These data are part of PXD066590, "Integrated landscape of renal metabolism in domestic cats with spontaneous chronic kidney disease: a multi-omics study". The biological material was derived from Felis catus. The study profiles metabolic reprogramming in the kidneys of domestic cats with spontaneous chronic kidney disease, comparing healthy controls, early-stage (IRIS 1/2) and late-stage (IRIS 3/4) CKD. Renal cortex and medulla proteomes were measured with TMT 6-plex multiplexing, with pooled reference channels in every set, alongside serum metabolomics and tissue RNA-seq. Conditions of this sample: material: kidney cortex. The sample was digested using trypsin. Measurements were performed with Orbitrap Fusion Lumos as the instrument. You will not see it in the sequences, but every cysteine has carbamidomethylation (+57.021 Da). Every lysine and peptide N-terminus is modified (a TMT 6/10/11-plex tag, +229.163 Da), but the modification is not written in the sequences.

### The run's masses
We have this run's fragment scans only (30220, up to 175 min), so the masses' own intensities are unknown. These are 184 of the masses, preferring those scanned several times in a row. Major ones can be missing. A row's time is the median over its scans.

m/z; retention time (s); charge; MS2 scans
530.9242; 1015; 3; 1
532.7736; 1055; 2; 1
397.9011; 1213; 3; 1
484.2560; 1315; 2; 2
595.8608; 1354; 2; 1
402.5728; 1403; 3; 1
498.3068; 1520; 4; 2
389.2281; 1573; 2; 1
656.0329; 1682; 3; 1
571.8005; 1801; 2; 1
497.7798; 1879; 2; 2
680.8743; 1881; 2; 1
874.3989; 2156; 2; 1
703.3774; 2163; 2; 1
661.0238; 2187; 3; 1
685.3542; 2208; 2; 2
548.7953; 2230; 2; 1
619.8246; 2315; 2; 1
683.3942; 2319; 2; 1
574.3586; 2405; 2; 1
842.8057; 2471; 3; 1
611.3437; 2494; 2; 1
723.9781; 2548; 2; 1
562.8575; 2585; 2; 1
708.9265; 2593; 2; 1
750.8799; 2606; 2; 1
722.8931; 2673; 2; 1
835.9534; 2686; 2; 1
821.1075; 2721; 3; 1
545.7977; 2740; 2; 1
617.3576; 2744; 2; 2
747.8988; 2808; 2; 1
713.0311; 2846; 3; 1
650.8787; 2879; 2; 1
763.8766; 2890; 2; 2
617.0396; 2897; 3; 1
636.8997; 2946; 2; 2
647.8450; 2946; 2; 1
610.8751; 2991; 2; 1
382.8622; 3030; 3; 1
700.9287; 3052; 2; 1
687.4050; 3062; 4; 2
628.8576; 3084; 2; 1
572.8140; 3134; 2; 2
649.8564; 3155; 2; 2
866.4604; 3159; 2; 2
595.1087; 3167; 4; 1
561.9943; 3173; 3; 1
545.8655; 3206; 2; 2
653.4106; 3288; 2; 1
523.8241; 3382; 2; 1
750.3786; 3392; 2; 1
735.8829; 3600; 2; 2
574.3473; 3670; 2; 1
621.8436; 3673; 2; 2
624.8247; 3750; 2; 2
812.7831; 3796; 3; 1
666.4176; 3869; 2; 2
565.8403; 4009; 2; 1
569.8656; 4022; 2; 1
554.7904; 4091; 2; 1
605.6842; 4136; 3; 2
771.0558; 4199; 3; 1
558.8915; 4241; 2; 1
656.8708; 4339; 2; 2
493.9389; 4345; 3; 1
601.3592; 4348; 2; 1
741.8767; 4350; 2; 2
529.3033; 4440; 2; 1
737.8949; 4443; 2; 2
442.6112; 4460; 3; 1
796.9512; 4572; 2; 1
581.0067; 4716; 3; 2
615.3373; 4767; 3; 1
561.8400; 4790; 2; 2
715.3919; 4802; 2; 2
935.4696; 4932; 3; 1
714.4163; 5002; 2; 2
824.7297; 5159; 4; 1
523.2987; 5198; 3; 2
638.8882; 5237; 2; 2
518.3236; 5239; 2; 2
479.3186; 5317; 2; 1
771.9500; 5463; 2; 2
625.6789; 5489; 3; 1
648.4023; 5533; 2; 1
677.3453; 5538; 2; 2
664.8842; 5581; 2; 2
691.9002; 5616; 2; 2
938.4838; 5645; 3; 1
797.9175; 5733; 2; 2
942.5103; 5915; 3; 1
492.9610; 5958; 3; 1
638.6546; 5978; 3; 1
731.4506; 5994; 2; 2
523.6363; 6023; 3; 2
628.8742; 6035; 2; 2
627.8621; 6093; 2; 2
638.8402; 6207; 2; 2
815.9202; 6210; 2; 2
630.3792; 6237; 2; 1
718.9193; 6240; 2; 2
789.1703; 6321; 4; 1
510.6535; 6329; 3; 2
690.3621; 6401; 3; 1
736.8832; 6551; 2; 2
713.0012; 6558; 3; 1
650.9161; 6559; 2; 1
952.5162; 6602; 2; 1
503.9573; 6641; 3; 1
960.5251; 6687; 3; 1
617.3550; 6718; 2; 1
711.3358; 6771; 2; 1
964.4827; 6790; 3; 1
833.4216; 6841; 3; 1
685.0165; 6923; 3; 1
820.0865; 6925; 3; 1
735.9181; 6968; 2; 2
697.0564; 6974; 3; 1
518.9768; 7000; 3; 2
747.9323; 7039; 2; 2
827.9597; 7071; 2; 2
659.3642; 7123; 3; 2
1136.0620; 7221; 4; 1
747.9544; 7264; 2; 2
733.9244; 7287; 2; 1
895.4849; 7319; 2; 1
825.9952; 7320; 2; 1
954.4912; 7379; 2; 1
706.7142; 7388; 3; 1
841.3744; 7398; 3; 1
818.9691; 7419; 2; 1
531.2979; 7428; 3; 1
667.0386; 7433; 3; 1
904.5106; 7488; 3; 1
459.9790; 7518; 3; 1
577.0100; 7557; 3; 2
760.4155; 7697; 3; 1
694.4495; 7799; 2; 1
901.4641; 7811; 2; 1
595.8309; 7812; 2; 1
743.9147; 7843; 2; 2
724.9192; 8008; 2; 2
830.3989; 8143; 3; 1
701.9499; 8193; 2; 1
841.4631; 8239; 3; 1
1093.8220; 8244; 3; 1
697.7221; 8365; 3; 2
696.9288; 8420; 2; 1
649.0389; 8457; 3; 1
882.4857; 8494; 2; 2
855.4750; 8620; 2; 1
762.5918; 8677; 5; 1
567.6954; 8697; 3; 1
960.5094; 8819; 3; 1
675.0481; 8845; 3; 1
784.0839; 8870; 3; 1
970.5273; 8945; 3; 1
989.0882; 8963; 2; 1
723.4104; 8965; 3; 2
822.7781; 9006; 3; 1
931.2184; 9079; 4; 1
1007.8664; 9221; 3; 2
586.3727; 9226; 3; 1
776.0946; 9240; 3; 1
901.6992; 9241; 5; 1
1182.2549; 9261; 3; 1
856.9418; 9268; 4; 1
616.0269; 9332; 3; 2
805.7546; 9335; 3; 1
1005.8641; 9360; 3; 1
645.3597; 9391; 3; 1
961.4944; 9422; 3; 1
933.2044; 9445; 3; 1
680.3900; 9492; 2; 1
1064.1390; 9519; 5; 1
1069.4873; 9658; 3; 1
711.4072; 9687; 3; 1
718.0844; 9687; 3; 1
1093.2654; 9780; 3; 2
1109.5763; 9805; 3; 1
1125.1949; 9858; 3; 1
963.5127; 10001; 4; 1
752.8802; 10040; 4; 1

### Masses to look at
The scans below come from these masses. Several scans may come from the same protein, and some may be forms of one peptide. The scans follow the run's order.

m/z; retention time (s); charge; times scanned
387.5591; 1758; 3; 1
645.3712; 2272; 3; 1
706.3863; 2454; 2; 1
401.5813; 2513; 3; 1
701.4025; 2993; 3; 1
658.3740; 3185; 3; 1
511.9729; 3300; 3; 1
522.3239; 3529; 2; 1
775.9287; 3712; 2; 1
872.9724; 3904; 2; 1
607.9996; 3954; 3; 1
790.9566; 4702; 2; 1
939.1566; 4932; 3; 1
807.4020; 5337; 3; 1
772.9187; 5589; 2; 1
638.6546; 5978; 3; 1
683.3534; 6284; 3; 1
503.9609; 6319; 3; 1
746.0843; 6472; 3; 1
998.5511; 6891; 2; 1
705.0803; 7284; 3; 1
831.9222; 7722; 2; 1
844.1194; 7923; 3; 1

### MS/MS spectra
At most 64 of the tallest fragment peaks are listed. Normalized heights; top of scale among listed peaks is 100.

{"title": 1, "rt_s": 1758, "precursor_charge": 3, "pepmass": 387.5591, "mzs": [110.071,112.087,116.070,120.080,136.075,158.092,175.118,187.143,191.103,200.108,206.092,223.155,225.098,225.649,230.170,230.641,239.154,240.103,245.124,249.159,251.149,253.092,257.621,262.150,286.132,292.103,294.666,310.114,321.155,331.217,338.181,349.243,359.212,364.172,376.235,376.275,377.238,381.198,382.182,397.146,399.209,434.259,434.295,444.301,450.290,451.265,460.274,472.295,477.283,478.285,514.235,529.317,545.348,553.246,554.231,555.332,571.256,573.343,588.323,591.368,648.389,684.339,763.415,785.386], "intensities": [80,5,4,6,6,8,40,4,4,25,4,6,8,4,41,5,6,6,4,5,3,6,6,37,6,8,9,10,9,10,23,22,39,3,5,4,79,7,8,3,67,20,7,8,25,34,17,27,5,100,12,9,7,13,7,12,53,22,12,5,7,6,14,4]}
Best match: ELTHIYR [0.90]
From: Oxysterol-binding protein (OSBP, A0ABI8APW9)
Annotation: 110.071 (H immonium); 230.170 (cleaved tag); 175.118 (y1); 359.212 (b1); 451.265 (y3); 472.295 (b2); 338.181 (y2); 573.343 (b3); 555.332 (b3-H2O); 588.323 (y4); 331.217 (a1); 294.666 (y4^2); 321.155 (y2-NH3); 444.301 (a2); 158.092 (y1-NH3); 545.348 (a3); 136.075 (Y immonium); 112.087 (R-NH3 immonium)
Likely interfering peptide: FTIGDHSR (3+, m/z 387.88): 262.150 (y2); 399.209 (y3); 478.285 (b2); 514.235 (y4); 571.256 (y5); 591.368 (b3); 648.389 (b4); 684.339 (y6); 763.415 (b5); 785.386 (y7)

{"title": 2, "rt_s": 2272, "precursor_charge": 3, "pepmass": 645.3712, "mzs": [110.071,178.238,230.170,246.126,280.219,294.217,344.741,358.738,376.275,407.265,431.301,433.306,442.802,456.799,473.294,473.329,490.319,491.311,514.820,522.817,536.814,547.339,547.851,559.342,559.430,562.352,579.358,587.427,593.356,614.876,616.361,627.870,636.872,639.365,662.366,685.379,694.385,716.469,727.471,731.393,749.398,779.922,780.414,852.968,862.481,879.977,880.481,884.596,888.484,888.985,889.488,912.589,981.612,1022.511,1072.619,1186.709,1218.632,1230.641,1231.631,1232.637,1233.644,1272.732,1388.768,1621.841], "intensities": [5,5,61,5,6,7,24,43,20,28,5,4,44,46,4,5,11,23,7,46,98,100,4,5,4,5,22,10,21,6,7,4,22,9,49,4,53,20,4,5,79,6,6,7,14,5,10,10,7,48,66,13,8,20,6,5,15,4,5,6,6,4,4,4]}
Best match: KEPVCISN(deam)GNK [0.99]
From: 1-acylglycerol-3-phosphate O-acyltransferase ABHD5 (ABHD5, A0ABI7WDM3)
Annotation: 547.339 (y3); 536.814 (b5^2); 749.398 (y5); 230.170 (cleaved tag); 694.385 (b8^2); 662.366 (y4); 456.799 (b4^2); 358.738 (b2^2); 407.265 (b3^2); 636.872 (b7^2); 593.356 (b6^2); 376.275 (y1); 716.469 (b2); 1022.511 (y7); 1218.632 (y9); 862.481 (y6); 912.589 (b4); 490.319 (y2); 587.427 (b1); 884.596 (a4); 639.365 (parent-H2O^3); 294.217 (b1^2); 1072.619 (b5); 779.922 (b10^2); 731.393 (y5-H2O); 1272.732 (b7); 685.379 (b8-H2O^2); 559.430 (a1); 627.870 (b7-H2O^2); 473.294 (y2-NH3)

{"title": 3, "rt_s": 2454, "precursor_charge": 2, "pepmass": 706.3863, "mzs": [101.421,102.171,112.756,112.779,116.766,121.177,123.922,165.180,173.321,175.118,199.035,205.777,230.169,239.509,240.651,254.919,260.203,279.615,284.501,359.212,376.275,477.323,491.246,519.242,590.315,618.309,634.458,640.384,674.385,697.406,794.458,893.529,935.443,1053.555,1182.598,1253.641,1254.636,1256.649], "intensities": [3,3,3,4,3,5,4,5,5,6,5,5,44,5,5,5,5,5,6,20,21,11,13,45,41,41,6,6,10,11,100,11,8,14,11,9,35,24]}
Best match: ECVPGYTK [0.99]
From: protein disulfide-isomerase (CRELD2, A0ABI7YK38)
Annotation: 794.458 (y5); 519.242 (b2); 230.169 (cleaved tag); 590.315 (a3); 618.309 (b3); 376.275 (y1); 359.212 (b1); 1053.555 (y7); 491.246 (a2); 697.406 (y4); 477.323 (y2); 893.529 (y6); 935.443 (b6); 640.384 (y3)

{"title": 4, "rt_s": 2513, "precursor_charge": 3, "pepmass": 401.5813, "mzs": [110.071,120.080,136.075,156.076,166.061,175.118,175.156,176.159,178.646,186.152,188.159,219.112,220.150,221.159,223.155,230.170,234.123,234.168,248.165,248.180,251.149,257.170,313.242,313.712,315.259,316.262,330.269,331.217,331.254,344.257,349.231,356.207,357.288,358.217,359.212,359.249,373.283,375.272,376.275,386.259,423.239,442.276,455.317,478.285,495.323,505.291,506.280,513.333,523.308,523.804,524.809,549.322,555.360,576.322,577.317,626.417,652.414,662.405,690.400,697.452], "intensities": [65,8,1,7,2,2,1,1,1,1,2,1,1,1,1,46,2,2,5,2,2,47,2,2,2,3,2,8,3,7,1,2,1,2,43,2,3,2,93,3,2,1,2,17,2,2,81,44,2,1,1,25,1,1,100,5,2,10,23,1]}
Best match: no peptide assigned

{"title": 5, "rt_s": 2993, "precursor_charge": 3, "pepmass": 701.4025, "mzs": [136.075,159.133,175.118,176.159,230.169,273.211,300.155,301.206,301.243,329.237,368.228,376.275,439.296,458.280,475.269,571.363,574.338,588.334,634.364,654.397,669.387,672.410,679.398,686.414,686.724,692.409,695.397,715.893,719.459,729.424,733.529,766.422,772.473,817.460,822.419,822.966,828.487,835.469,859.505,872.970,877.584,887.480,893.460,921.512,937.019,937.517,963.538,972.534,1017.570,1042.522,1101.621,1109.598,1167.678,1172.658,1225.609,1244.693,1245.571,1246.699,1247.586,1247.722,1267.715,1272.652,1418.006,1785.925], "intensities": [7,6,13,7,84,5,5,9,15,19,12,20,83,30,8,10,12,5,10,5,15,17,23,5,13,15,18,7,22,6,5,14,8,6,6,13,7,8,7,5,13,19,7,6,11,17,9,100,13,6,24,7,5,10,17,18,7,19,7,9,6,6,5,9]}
Best match: VEITYTSSDGSKK [0.99]
From: Isocitrate dehydrogenase [NADP] (IDH1, A0ABI7YFB6)
Annotation: 230.169 (cleaved tag); 439.296 (y4^2); 458.280 (b2); 376.275 (y1); 329.237 (b1); 887.480 (y12^2); 695.397 (parent-H2O^3); 1225.609 (b9); 672.410 (b4); 301.243 (a1); 766.422 (y10^2); 877.584 (y4); 822.966 (y11^2); 634.364 (y8^2); 571.363 (b3); 835.469 (b5); 715.893 (y9^2); 136.075 (Y immonium); 1267.715 (y8); 817.460 (b5-H2O); 733.529 (y2); 654.397 (b4-H2O)
Likely interfering peptide: ASSVVVSGTPIR (2+, m/z 701.42): 175.118 (y1); 475.269 (b3); 574.338 (b4); 729.424 (y7); 772.473 (b6); 828.487 (y8); 859.505 (b7); 1017.570 (b9); 1101.621 (y11)

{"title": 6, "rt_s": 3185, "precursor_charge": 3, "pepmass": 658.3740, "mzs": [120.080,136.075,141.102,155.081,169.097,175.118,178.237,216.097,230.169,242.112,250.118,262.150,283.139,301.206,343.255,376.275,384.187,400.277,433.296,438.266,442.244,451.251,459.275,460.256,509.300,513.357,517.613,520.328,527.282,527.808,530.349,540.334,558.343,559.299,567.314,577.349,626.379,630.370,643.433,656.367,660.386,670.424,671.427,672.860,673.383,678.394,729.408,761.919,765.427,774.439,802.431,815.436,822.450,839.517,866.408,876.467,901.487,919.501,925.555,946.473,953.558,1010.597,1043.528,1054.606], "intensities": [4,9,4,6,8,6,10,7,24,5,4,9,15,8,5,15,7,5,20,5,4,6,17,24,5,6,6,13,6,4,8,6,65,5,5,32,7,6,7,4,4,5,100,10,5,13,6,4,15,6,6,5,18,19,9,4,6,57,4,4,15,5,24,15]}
Best match: GATVLPANTPGSTGSGK [0.99]
From: Oxysterol-binding protein (OSBP, A0ABI8APW9)
Annotation: 671.427 (b5); 558.343 (b4); 919.501 (y8); 577.349 (y4); 230.169 (cleaved tag); 460.256 (y8^2); 433.296 (y2); 839.517 (b7); 822.450 (y7); 459.275 (b3); 376.275 (y1); 953.558 (b8); 765.427 (y6); 283.139 (internal-PAN); 1054.606 (b9); 678.394 (y5); 520.328 (y3); 530.349 (a4); 169.097 (internal-PA); 216.097 (internal-NT); 643.433 (a5); 384.187 (internal-PANT); 901.487 (y8-H2O); 451.251 (y8-H2O^2); 540.334 (b4-H2O); 155.081 (internal-PG); 242.112 (internal-PGS); 141.102 (internal-PA-CO); 660.386 (y5-H2O)

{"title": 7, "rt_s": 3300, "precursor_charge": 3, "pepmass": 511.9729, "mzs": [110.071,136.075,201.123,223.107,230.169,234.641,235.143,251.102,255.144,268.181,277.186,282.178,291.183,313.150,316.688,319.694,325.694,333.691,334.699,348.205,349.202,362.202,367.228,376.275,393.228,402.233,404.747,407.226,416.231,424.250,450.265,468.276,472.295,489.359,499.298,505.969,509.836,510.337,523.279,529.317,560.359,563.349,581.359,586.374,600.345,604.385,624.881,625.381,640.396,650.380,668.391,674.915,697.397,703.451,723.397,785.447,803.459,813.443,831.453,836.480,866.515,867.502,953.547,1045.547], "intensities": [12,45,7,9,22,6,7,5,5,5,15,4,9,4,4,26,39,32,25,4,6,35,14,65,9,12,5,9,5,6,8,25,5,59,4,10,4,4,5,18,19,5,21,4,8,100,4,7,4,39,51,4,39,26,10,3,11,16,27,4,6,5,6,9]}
Best match: HTLSYVDIK [0.99]
From: Succinate dehydrogenase [ubiquinone] flavoprotein subunit, mitochondrial (SDHA, A0ABI7VTC6)
Annotation: 604.385 (y3); 376.275 (y1); 489.359 (y2); 668.391 (b4); 136.075 (Y immonium); 325.694 (b4-H2O^2); 650.380 (b4-H2O); 831.453 (b5); 703.451 (y4); 334.699 (b4^2); 468.276 (b2); 230.169 (cleaved tag); 581.359 (b3); 813.443 (b5-H2O); 367.228 (b1); 110.071 (H immonium); 803.459 (a5); 505.969 (parent-H2O^3); 1045.547 (b7); 223.107 (internal-SY-CO); 291.183 (b3^2); 407.226 (b5-H2O^2); 450.265 (b2-H2O); 201.123 (internal-LS); 866.515 (y5); 234.641 (b2^2); 953.547 (y6); 251.102 (internal-SY); 416.231 (b5^2); 523.279 (b7^2); 563.349 (b3-H2O); 282.178 (b3-H2O^2); 586.374 (y3-H2O); 640.396 (a4)
Likely interfering peptide: LEGHGLPTNLPR (3+, m/z 511.63): 472.295 (b2); 499.298 (y4); 529.317 (b3); 600.345 (y5); 697.397 (y6); 723.397 (b5); 836.480 (b6); 867.502 (y8)

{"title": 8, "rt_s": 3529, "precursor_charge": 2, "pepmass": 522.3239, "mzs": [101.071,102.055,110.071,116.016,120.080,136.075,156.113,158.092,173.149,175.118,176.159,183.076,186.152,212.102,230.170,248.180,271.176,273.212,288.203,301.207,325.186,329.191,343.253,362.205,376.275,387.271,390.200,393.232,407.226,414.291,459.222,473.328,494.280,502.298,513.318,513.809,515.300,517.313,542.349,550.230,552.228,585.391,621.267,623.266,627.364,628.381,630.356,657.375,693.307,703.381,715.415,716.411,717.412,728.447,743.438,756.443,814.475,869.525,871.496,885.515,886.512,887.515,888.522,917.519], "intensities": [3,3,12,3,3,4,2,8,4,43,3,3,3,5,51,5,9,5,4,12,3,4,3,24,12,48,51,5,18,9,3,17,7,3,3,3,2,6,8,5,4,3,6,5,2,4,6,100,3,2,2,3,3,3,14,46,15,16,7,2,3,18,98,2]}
Best match: IAQDVLR [0.99]
From: DNA damage-inducible transcript 4-like protein (DDIT4L, A0ABI8A273)
Annotation: 657.375 (b4); 230.170 (cleaved tag); 387.271 (y3); 756.443 (b5); 175.118 (y1); 869.525 (b6); 414.291 (b2); 271.176 (y2-NH3); 542.349 (b3); 158.092 (y1-NH3); 630.356 (y5); 288.203 (y2); 728.447 (a5); 343.253 (b1); 502.298 (y4); 513.318 (parent-H2O^2); 101.071 (Q immonium); 513.809 (parent-NH3^2)

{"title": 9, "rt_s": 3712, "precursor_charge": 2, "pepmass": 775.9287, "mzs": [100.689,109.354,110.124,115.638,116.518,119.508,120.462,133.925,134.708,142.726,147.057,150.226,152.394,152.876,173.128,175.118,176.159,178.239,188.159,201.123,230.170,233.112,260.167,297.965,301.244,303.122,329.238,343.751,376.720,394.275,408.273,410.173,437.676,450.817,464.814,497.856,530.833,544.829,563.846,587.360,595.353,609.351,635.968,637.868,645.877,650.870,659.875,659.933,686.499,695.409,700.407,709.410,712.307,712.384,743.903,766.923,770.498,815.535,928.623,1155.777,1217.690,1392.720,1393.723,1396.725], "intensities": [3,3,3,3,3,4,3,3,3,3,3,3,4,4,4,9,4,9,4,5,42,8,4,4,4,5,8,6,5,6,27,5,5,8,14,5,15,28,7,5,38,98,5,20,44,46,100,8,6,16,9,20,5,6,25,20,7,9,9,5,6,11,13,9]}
Best match: VKEICETVD [0.99]
From: 1-acylglycerol-3-phosphate O-acyltransferase ABHD5 (ABHD5, A0ABI7WDM3)
Annotation: 659.875 (b7^2); 609.351 (b6^2); 650.870 (b7-H2O^2); 230.170 (cleaved tag); 544.829 (b5^2); 766.923 (parent-H2O^2); 709.410 (b8^2); 464.814 (b4^2); 815.535 (b3); 700.407 (b8-H2O^2); 928.623 (b4); 233.112 (y2); 329.238 (b1); 1217.690 (b6); 686.499 (b2); 201.123 (internal-TV); 301.244 (a1); 173.128 (internal-TV-CO)

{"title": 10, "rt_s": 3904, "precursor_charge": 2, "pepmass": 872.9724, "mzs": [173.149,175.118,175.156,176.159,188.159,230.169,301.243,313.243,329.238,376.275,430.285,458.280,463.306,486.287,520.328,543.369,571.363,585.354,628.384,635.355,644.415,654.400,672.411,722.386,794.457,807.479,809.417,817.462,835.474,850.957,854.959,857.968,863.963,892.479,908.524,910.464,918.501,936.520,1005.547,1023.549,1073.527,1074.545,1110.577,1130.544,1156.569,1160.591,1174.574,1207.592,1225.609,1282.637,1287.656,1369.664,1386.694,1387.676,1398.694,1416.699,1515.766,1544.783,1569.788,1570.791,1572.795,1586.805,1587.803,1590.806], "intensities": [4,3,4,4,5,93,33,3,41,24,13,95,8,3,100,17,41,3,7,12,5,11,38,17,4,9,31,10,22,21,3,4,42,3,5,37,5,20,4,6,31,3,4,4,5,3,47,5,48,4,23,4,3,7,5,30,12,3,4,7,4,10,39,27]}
Relative to scan 5, the neutral mass is about 357.26 Da lighter. The peaks in common include scan 5's b1, b2, b3, b4, b5, b9 and y1. Moved by the same mass: that scan's y4 to 520.328 (y3 here), y8 to 910.464 (y7 here).
Best match: VEITYTSSDGSK [0.99]
From: Isocitrate dehydrogenase [NADP] (IDH1, A0ABI7YFB6)
Annotation: 520.328 (y3); 458.280 (b2); 230.169 (cleaved tag); 1225.609 (b9); 1174.574 (y9); 863.963 (parent-H2O^2); 329.238 (b1); 571.363 (b3); 672.411 (b4); 910.464 (y7); 301.243 (a1); 1073.527 (y8); 809.417 (y6); 1416.699 (y11); 376.275 (y1); 1287.656 (y10); 835.474 (b5); 936.520 (b6); 722.386 (y5); 543.369 (a3); 430.285 (a2); 635.355 (y4); 654.400 (b4-H2O); 817.462 (b5-H2O); 807.479 (a5); 463.306 (y2); 1023.549 (b7); 644.415 (a4); 1398.694 (y11-H2O); 1156.569 (y9-H2O); 908.524 (a6); 1207.592 (b9-H2O); 1369.664 (b11); 1005.547 (b7-H2O); 1110.577 (b8); 1282.637 (b10)

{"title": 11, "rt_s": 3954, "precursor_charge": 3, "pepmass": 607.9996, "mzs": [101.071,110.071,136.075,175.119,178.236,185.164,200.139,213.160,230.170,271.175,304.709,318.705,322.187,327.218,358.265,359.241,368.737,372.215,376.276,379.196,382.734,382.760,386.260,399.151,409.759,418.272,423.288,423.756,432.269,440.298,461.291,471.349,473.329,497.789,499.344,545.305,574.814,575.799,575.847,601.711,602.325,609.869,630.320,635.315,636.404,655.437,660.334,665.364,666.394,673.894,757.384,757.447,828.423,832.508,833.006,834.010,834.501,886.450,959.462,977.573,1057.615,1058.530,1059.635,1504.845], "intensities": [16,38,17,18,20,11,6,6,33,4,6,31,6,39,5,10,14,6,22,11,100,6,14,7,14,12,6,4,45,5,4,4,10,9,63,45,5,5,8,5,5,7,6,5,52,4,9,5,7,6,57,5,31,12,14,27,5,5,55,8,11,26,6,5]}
Best match: GVLHQVMAPDGEALR [0.99]
From: J domain-containing protein (DNAJC11, A0ABI8A345)
Annotation: 382.734 (b5^2); 499.344 (b3); 757.384 (y7); 959.462 (y9); 636.404 (b4); 545.305 (y5); 432.269 (b6^2); 110.071 (H immonium); 230.170 (cleaved tag); 828.423 (y8); 318.705 (b4^2); 1058.530 (y10); 175.119 (y1); 101.071 (Q immonium); 386.260 (b2); 379.196 (y7^2); 185.164 (internal-VL-CO); 359.241 (y3); 660.334 (y6); 497.789 (b7^2); 399.151 (internal-PDGE); 213.160 (internal-VL); 358.265 (a2); 602.325 (parent-NH3^3); 423.756 (b6-NH3^2); 271.175 (y2-NH3); 471.349 (a3)

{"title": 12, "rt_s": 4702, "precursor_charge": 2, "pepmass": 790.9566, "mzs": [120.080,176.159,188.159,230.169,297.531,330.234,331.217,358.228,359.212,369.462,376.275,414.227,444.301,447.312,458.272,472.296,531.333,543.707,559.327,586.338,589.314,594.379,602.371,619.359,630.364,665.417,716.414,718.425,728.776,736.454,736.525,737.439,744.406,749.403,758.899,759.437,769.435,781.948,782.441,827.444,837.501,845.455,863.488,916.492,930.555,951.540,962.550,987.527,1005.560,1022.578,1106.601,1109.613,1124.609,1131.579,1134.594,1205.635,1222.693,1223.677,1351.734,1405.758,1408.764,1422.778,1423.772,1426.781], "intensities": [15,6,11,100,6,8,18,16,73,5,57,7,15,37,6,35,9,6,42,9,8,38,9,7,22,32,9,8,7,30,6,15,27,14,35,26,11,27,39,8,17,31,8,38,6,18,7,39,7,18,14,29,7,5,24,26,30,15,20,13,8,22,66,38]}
Best match: ELSANTAAFAK [0.99]
From: Sorting nexin-2 (SNX2, A0ABI7YB64)
Annotation: 230.169 (cleaved tag); 359.212 (b1); 376.275 (y1); 559.327 (b3); 782.441 (parent-NH3^2); 987.527 (b8); 916.492 (b7); 594.379 (y3); 447.312 (y2); 472.296 (b2); 665.417 (y4); 845.455 (b6); 1222.693 (y10); 736.454 (y5); 1109.613 (y9); 744.406 (b5); 781.948 (parent-H2O^2); 1205.635 (b10); 1134.594 (b9); 630.364 (b4); 1022.578 (y8); 951.540 (y7); 331.217 (a1); 837.501 (y6); 444.301 (a2); 120.080 (F immonium); 1106.601 (a9); 716.414 (a5); 602.371 (a4); 531.333 (a3); 827.444 (b6-H2O); 1005.560 (y8-NH3)
Likely interfering peptide: QVEYLVNEK (2+, m/z 790.46): 586.338 (b3); 619.359 (y3); 718.425 (y4); 749.403 (b4)

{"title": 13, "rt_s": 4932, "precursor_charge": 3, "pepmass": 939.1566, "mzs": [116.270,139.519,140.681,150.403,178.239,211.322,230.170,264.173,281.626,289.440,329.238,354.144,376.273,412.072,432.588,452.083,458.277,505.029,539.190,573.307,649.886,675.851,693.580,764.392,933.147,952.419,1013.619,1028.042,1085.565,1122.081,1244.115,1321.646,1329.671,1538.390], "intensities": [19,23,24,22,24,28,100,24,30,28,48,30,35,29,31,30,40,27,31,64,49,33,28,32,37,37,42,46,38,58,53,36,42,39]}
Best match: VEDSTPSAGEAQDREPEAGLLGK selected as M+1 [0.85]
From: RRM domain-containing protein (SART3, A0ABI8A6E9)
Annotation: 230.170 (cleaved tag); 573.307 (b3); 649.886 (y10^2); 329.238 (b1); 1013.619 (y8); 458.277 (b2); 933.147 (parent-NH3^3); 376.273 (y1)

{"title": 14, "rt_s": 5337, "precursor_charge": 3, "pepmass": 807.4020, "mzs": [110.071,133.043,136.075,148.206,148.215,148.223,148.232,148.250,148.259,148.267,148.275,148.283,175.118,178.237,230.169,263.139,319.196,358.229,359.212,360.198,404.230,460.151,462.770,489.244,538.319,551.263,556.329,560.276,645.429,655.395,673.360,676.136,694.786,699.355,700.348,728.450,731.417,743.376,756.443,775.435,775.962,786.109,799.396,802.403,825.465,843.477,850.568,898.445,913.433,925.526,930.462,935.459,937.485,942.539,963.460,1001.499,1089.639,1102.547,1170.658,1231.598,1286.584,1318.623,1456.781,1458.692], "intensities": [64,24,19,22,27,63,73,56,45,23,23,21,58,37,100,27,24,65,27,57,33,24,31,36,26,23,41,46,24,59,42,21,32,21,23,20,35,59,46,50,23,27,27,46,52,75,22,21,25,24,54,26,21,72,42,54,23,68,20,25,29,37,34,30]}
Best match: QPTVTSVCSETAQELAEGQR [0.99]
From: PDZ and LIM domain 5 (PDLIM5, A0ABI7XXG6)
Annotation: 230.169 (cleaved tag); 843.477 (b6); 942.539 (b7); 1102.547 (y10); 358.229 (b1); 655.395 (b4); 175.118 (y1); 360.198 (y3); 1001.499 (y9); 930.462 (y8); 825.465 (b6-H2O); 756.443 (b5); 802.403 (y7); 560.276 (y5); 673.360 (y6); 556.329 (b3); 1318.623 (y12); 489.244 (y4); 538.319 (b3-H2O); 1231.598 (y11); 913.433 (y8-NH3); 925.526 (b7-NH3); 133.043 (C(cam) immonium); 728.450 (a5)

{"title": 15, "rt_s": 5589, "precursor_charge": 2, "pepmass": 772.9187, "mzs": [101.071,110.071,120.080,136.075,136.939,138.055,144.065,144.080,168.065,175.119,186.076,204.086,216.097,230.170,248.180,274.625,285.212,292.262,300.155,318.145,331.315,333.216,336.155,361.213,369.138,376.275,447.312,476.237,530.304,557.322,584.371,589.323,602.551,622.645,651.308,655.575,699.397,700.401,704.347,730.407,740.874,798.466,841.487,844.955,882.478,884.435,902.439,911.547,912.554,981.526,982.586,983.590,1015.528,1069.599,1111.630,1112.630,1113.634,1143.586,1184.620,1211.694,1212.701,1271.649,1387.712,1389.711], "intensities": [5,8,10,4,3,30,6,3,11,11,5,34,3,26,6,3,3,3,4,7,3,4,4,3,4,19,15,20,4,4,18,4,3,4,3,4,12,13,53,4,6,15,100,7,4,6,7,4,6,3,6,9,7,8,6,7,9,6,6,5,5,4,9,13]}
Best match: MDIDPTIQQVR [0.99]
From: Keratin, type II cytoskeletal 7 (KRT7, A0ABI8AL73) (or a close relative)
Annotation: 841.487 (y7); 704.347 (b4); 230.170 (cleaved tag); 476.237 (b2); 175.119 (y1); 1069.599 (y9); 1015.528 (b7); 1184.620 (y10); 884.435 (b6-H2O); 1143.586 (b8); 101.071 (Q immonium); 1271.649 (b9); 530.304 (y4); 333.216 (a1); 589.323 (b3); 361.213 (b1)

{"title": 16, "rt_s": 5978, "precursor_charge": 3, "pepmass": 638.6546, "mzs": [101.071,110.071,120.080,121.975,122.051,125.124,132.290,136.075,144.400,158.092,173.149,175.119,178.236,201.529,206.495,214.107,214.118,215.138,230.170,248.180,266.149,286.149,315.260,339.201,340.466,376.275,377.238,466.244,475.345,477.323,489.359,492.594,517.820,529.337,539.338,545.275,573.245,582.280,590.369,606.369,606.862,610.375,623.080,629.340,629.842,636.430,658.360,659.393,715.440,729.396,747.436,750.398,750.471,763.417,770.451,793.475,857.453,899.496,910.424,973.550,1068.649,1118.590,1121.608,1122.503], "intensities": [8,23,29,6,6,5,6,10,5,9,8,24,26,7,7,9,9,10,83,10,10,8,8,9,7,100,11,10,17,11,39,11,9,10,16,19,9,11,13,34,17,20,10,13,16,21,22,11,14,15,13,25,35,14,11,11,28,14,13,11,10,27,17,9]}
Best match: EGEIAQFCCDVK [0.99]
From: peptidylprolyl isomerase (AIP, A0ABI7YWV5)
Annotation: 376.275 (y1); 230.170 (cleaved tag); 120.080 (F immonium); 857.453 (b6); 750.398 (y4); 658.360 (b4); 545.275 (b3); 475.345 (y2); 729.396 (b5); 910.424 (y5); 590.369 (y3); 101.071 (Q immonium)

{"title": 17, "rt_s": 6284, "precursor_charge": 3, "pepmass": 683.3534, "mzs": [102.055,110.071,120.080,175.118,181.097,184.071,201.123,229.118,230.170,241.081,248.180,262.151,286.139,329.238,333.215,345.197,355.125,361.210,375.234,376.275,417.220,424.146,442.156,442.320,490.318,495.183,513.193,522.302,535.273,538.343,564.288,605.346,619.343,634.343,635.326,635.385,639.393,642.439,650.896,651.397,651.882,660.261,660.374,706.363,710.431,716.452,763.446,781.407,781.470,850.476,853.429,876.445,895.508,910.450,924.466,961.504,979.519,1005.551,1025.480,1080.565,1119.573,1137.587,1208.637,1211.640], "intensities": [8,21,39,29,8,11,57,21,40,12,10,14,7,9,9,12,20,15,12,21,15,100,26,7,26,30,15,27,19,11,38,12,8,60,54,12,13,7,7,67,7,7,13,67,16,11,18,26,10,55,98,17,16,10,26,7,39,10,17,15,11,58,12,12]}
Best match: MSSVFEDQNAATHLIR [0.99]
From: [Pyruvate dehydrogenase [acetyl-transferring]]-phosphatase 1, mitochondrial (PDP1, A0ABI7ZAV3)
Annotation: 634.343 (b4); 230.170 (cleaved tag); 120.080 (F immonium); 175.118 (y1); 781.407 (b5); 110.071 (H immonium); 535.273 (b3); 1025.480 (b7); 710.431 (y6); 895.508 (y8); 361.210 (b1); 639.393 (y5); 538.343 (y4); 910.450 (b6); 1005.551 (y9-H2O); 781.470 (y7); 333.215 (a1); 102.055 (E immonium)

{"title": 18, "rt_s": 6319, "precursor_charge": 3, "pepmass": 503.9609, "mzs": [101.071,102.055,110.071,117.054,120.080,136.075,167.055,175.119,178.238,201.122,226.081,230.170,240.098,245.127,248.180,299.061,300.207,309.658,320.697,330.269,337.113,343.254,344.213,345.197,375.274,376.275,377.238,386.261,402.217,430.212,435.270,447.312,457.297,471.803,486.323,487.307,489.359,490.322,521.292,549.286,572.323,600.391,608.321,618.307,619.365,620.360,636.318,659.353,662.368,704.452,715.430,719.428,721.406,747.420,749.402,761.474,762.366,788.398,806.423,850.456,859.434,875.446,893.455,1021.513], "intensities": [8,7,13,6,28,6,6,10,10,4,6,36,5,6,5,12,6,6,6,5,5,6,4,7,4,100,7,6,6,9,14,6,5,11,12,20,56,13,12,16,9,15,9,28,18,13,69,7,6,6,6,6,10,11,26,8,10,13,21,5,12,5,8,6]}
Best match: DGFSLGSQLK [0.99]
From: Myosin XVIIIA (MYO18A, A0ABI8AK07)
Annotation: 376.275 (y1); 636.318 (b4); 489.359 (y2); 230.170 (cleaved tag); 120.080 (F immonium); 618.307 (b4-H2O); 749.402 (b5); 806.423 (b6); 549.286 (b3); 600.391 (y3-NH3); 521.292 (a3); 721.406 (a5); 608.321 (a4); 893.455 (b7); 761.474 (y5); 101.071 (Q immonium); 345.197 (b1); 704.452 (y4); 1021.513 (b8); 402.217 (b2); 875.446 (b7-H2O); 201.122 (internal-SL); 344.213 (y4-NH3^2)

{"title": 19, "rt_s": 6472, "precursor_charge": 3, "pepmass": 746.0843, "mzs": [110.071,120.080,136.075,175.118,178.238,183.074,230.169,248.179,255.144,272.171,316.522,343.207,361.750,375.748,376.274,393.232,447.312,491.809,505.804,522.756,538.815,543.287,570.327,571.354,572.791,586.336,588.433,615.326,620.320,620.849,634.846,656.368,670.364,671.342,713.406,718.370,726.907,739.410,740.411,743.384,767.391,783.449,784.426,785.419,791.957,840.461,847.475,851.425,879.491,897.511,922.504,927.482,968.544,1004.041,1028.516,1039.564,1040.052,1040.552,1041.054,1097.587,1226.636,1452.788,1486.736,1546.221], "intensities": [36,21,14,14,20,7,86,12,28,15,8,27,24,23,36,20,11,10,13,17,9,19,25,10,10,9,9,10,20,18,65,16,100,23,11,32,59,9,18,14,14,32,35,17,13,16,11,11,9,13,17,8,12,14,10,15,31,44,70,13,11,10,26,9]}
Best match: YKPYEEALLQAEAPR [0.99]
From: RRM domain-containing protein (SART3, A0ABI8A6E9)
Annotation: 670.364 (b7^2); 230.169 (cleaved tag); 634.846 (b6^2); 726.907 (b8^2); 784.426 (y7); 783.449 (b9^2); 255.144 (y2-NH3); 343.207 (y3); 1486.736 (y13); 570.327 (b5^2); 375.748 (b2^2); 671.342 (y6); 393.232 (b1); 543.287 (y5); 740.411 (parent-NH3^3); 922.504 (y14^2); 272.171 (y2); 136.075 (Y immonium); 175.118 (y1); 1097.587 (y10); 505.804 (b4^2); 897.511 (y8); 968.544 (y9); 847.475 (b10^2); 1226.636 (y11); 879.491 (y8-H2O)

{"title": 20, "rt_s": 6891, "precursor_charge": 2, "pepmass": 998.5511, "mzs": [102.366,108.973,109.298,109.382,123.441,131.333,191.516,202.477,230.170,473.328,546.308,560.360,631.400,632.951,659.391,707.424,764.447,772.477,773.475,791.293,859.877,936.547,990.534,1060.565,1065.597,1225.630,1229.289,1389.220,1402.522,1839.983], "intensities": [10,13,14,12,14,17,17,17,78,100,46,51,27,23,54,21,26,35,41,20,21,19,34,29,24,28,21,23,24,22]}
Best match: TSQLLCQATGFSPK [0.99]
From: Ig-like domain-containing protein (A0ABI7Y275)
Annotation: 473.328 (y2); 230.170 (cleaved tag); 659.391 (b4); 560.360 (y3); 546.308 (b3); 772.477 (b5); 1060.565 (b7); 631.400 (a4); 764.447 (y5); 707.424 (y4)

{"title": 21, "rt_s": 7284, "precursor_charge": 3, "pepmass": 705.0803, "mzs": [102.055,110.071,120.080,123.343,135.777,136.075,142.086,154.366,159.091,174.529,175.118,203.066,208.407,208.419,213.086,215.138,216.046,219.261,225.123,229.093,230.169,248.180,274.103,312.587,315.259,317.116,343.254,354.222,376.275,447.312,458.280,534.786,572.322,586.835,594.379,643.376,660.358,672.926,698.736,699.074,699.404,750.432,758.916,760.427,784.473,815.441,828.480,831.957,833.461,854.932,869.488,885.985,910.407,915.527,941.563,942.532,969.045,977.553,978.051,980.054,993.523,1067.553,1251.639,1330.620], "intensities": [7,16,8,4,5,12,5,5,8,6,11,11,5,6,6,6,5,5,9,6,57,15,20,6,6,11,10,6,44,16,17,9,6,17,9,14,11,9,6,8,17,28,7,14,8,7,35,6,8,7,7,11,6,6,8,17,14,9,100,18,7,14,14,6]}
Best match: LDNNKELSFFAK [0.99]
From: Isocitrate dehydrogenase [NADP] (IDH1, A0ABI7YFB6)
Annotation: 230.169 (cleaved tag); 376.275 (y1); 828.480 (y5); 458.280 (b2); 586.835 (b6^2); 699.404 (parent-NH3^3); 447.312 (y2); 643.376 (b7^2); 760.427 (b9^2); 885.985 (y11^2); 343.254 (b1); 594.379 (y3); 120.080 (F immonium); 699.074 (parent-H2O^3); 941.563 (y6); 102.055 (E immonium); 315.259 (a1); 572.322 (b3)

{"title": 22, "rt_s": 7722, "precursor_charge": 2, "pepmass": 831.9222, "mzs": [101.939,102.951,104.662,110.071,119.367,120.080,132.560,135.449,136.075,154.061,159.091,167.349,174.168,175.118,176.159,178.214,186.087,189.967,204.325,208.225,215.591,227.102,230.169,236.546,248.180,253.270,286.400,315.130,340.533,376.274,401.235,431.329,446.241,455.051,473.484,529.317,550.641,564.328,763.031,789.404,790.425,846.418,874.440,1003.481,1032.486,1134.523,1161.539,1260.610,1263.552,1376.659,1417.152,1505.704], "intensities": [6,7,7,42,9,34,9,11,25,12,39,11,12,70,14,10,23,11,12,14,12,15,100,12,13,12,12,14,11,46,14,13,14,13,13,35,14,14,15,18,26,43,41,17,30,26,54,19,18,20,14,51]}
Best match: GLEMEGWEVVER [0.99]
From: J domain-containing protein (DNAJC11, A0ABI8A345)
Annotation: 230.169 (cleaved tag); 175.118 (y1); 1161.539 (b8); 846.418 (b6); 874.440 (y7); 159.091 (W immonium); 529.317 (b3); 1032.486 (b7); 1134.523 (y9); 1376.659 (y11); 1260.610 (b9); 789.404 (b5); 1263.552 (y10); 1003.481 (y8)

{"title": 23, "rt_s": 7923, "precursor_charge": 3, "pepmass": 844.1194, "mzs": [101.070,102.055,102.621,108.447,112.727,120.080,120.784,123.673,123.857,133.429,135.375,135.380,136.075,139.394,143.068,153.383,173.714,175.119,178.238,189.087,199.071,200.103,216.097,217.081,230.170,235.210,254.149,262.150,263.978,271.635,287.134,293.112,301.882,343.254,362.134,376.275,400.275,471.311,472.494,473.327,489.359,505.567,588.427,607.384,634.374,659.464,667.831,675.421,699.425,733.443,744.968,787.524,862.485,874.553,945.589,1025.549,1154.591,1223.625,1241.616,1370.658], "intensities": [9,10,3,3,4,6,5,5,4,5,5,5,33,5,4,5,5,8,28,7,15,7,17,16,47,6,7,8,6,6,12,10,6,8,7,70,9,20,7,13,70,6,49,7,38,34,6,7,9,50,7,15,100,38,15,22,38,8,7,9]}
Best match: GLAYVEYESESQASQAVLK [0.99]
From: RRM domain-containing protein (SART3, A0ABI8A6E9)
Annotation: 862.485 (b6); 376.275 (y1); 489.359 (y2); 733.443 (b5); 588.427 (y3); 230.170 (cleaved tag); 1154.591 (b8); 874.553 (y6); 634.374 (b4); 659.464 (y4); 136.075 (Y immonium); 1025.549 (b7); 471.311 (b3); 216.097 (internal-SQ); 217.081 (internal-ES); 787.524 (y5); 199.071 (internal-ES-H2O); 945.589 (y7); 287.134 (internal-SQA); 293.112 (internal-EY); 102.055 (E immonium); 101.070 (Q immonium); 400.275 (b2); 1370.658 (b10); 200.103 (internal-QA); 189.087 (internal-ES-CO); 1241.616 (b9)

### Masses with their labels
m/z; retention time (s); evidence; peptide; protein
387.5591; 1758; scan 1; ELTHIYR; OSBP
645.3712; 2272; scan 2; KEPVCISN(deam)GNK; ABHD5
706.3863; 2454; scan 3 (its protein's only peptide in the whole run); ECVPGYTK; CRELD2 (rests on one peptide)
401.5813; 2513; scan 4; unknown; -
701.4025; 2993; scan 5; VEITYTSSDGSKK; IDH1
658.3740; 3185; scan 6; GATVLPANTPGSTGSGK; OSBP
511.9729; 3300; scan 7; HTLSYVDIK; SDHA
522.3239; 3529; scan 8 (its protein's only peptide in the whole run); IAQDVLR; DDIT4L (rests on one peptide)
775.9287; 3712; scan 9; VKEICETVD; ABHD5
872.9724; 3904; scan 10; VEITYTSSDGSK; IDH1
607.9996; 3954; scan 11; GVLHQVMAPDGEALR; DNAJC11
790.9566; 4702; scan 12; ELSANTAAFAK; SNX2
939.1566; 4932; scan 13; VEDSTPSAGEAQDREPEAGLLGK selected as M+1; SART3
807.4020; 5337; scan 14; QPTVTSVCSETAQELAEGQR; PDLIM5
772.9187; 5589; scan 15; MDIDPTIQQVR; KRT7 (or a close relative)
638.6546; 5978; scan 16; EGEIAQFCCDVK; AIP
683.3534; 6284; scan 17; MSSVFEDQNAATHLIR; PDP1
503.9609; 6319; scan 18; DGFSLGSQLK; MYO18A
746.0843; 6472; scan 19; YKPYEEALLQAEAPR; SART3
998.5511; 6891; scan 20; TSQLLCQATGFSPK; Ig-like domain-containing protein (A0ABI7Y275)
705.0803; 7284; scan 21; LDNNKELSFFAK; IDH1
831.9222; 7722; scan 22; GLEMEGWEVVER; DNAJC11
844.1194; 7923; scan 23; GLAYVEYESESQASQAVLK; SART3

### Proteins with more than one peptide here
- Scans 1 and 6: 2 peptides of Oxysterol-binding protein (OSBP, A0ABI8APW9). These scans cover residues 325-341 and 783-789 of its 808 residues.
- Scans 2 and 9: 2 peptides of 1-acylglycerol-3-phosphate O-acyltransferase ABHD5 (ABHD5, A0ABI7WDM3). These scans cover residues 52-62 and 341-349 of its 349 residues.
- Scans 5, 10 and 21: 3 peptides of Isocitrate dehydrogenase [NADP] (IDH1, A0ABI7YFB6). These scans cover residues 152-164 and 357-368 of its 425 residues.
- Scans 11 and 22: 2 peptides of J domain-containing protein (DNAJC11, A0ABI8A345). These scans cover residues 85-96 and 552-566 of its 578 residues.
- Scans 13, 19 and 23: 3 peptides of RRM domain-containing protein (SART3, A0ABI8A6E9). These scans cover residues 391-405, 743-765 and 938-956 of its 1059 residues.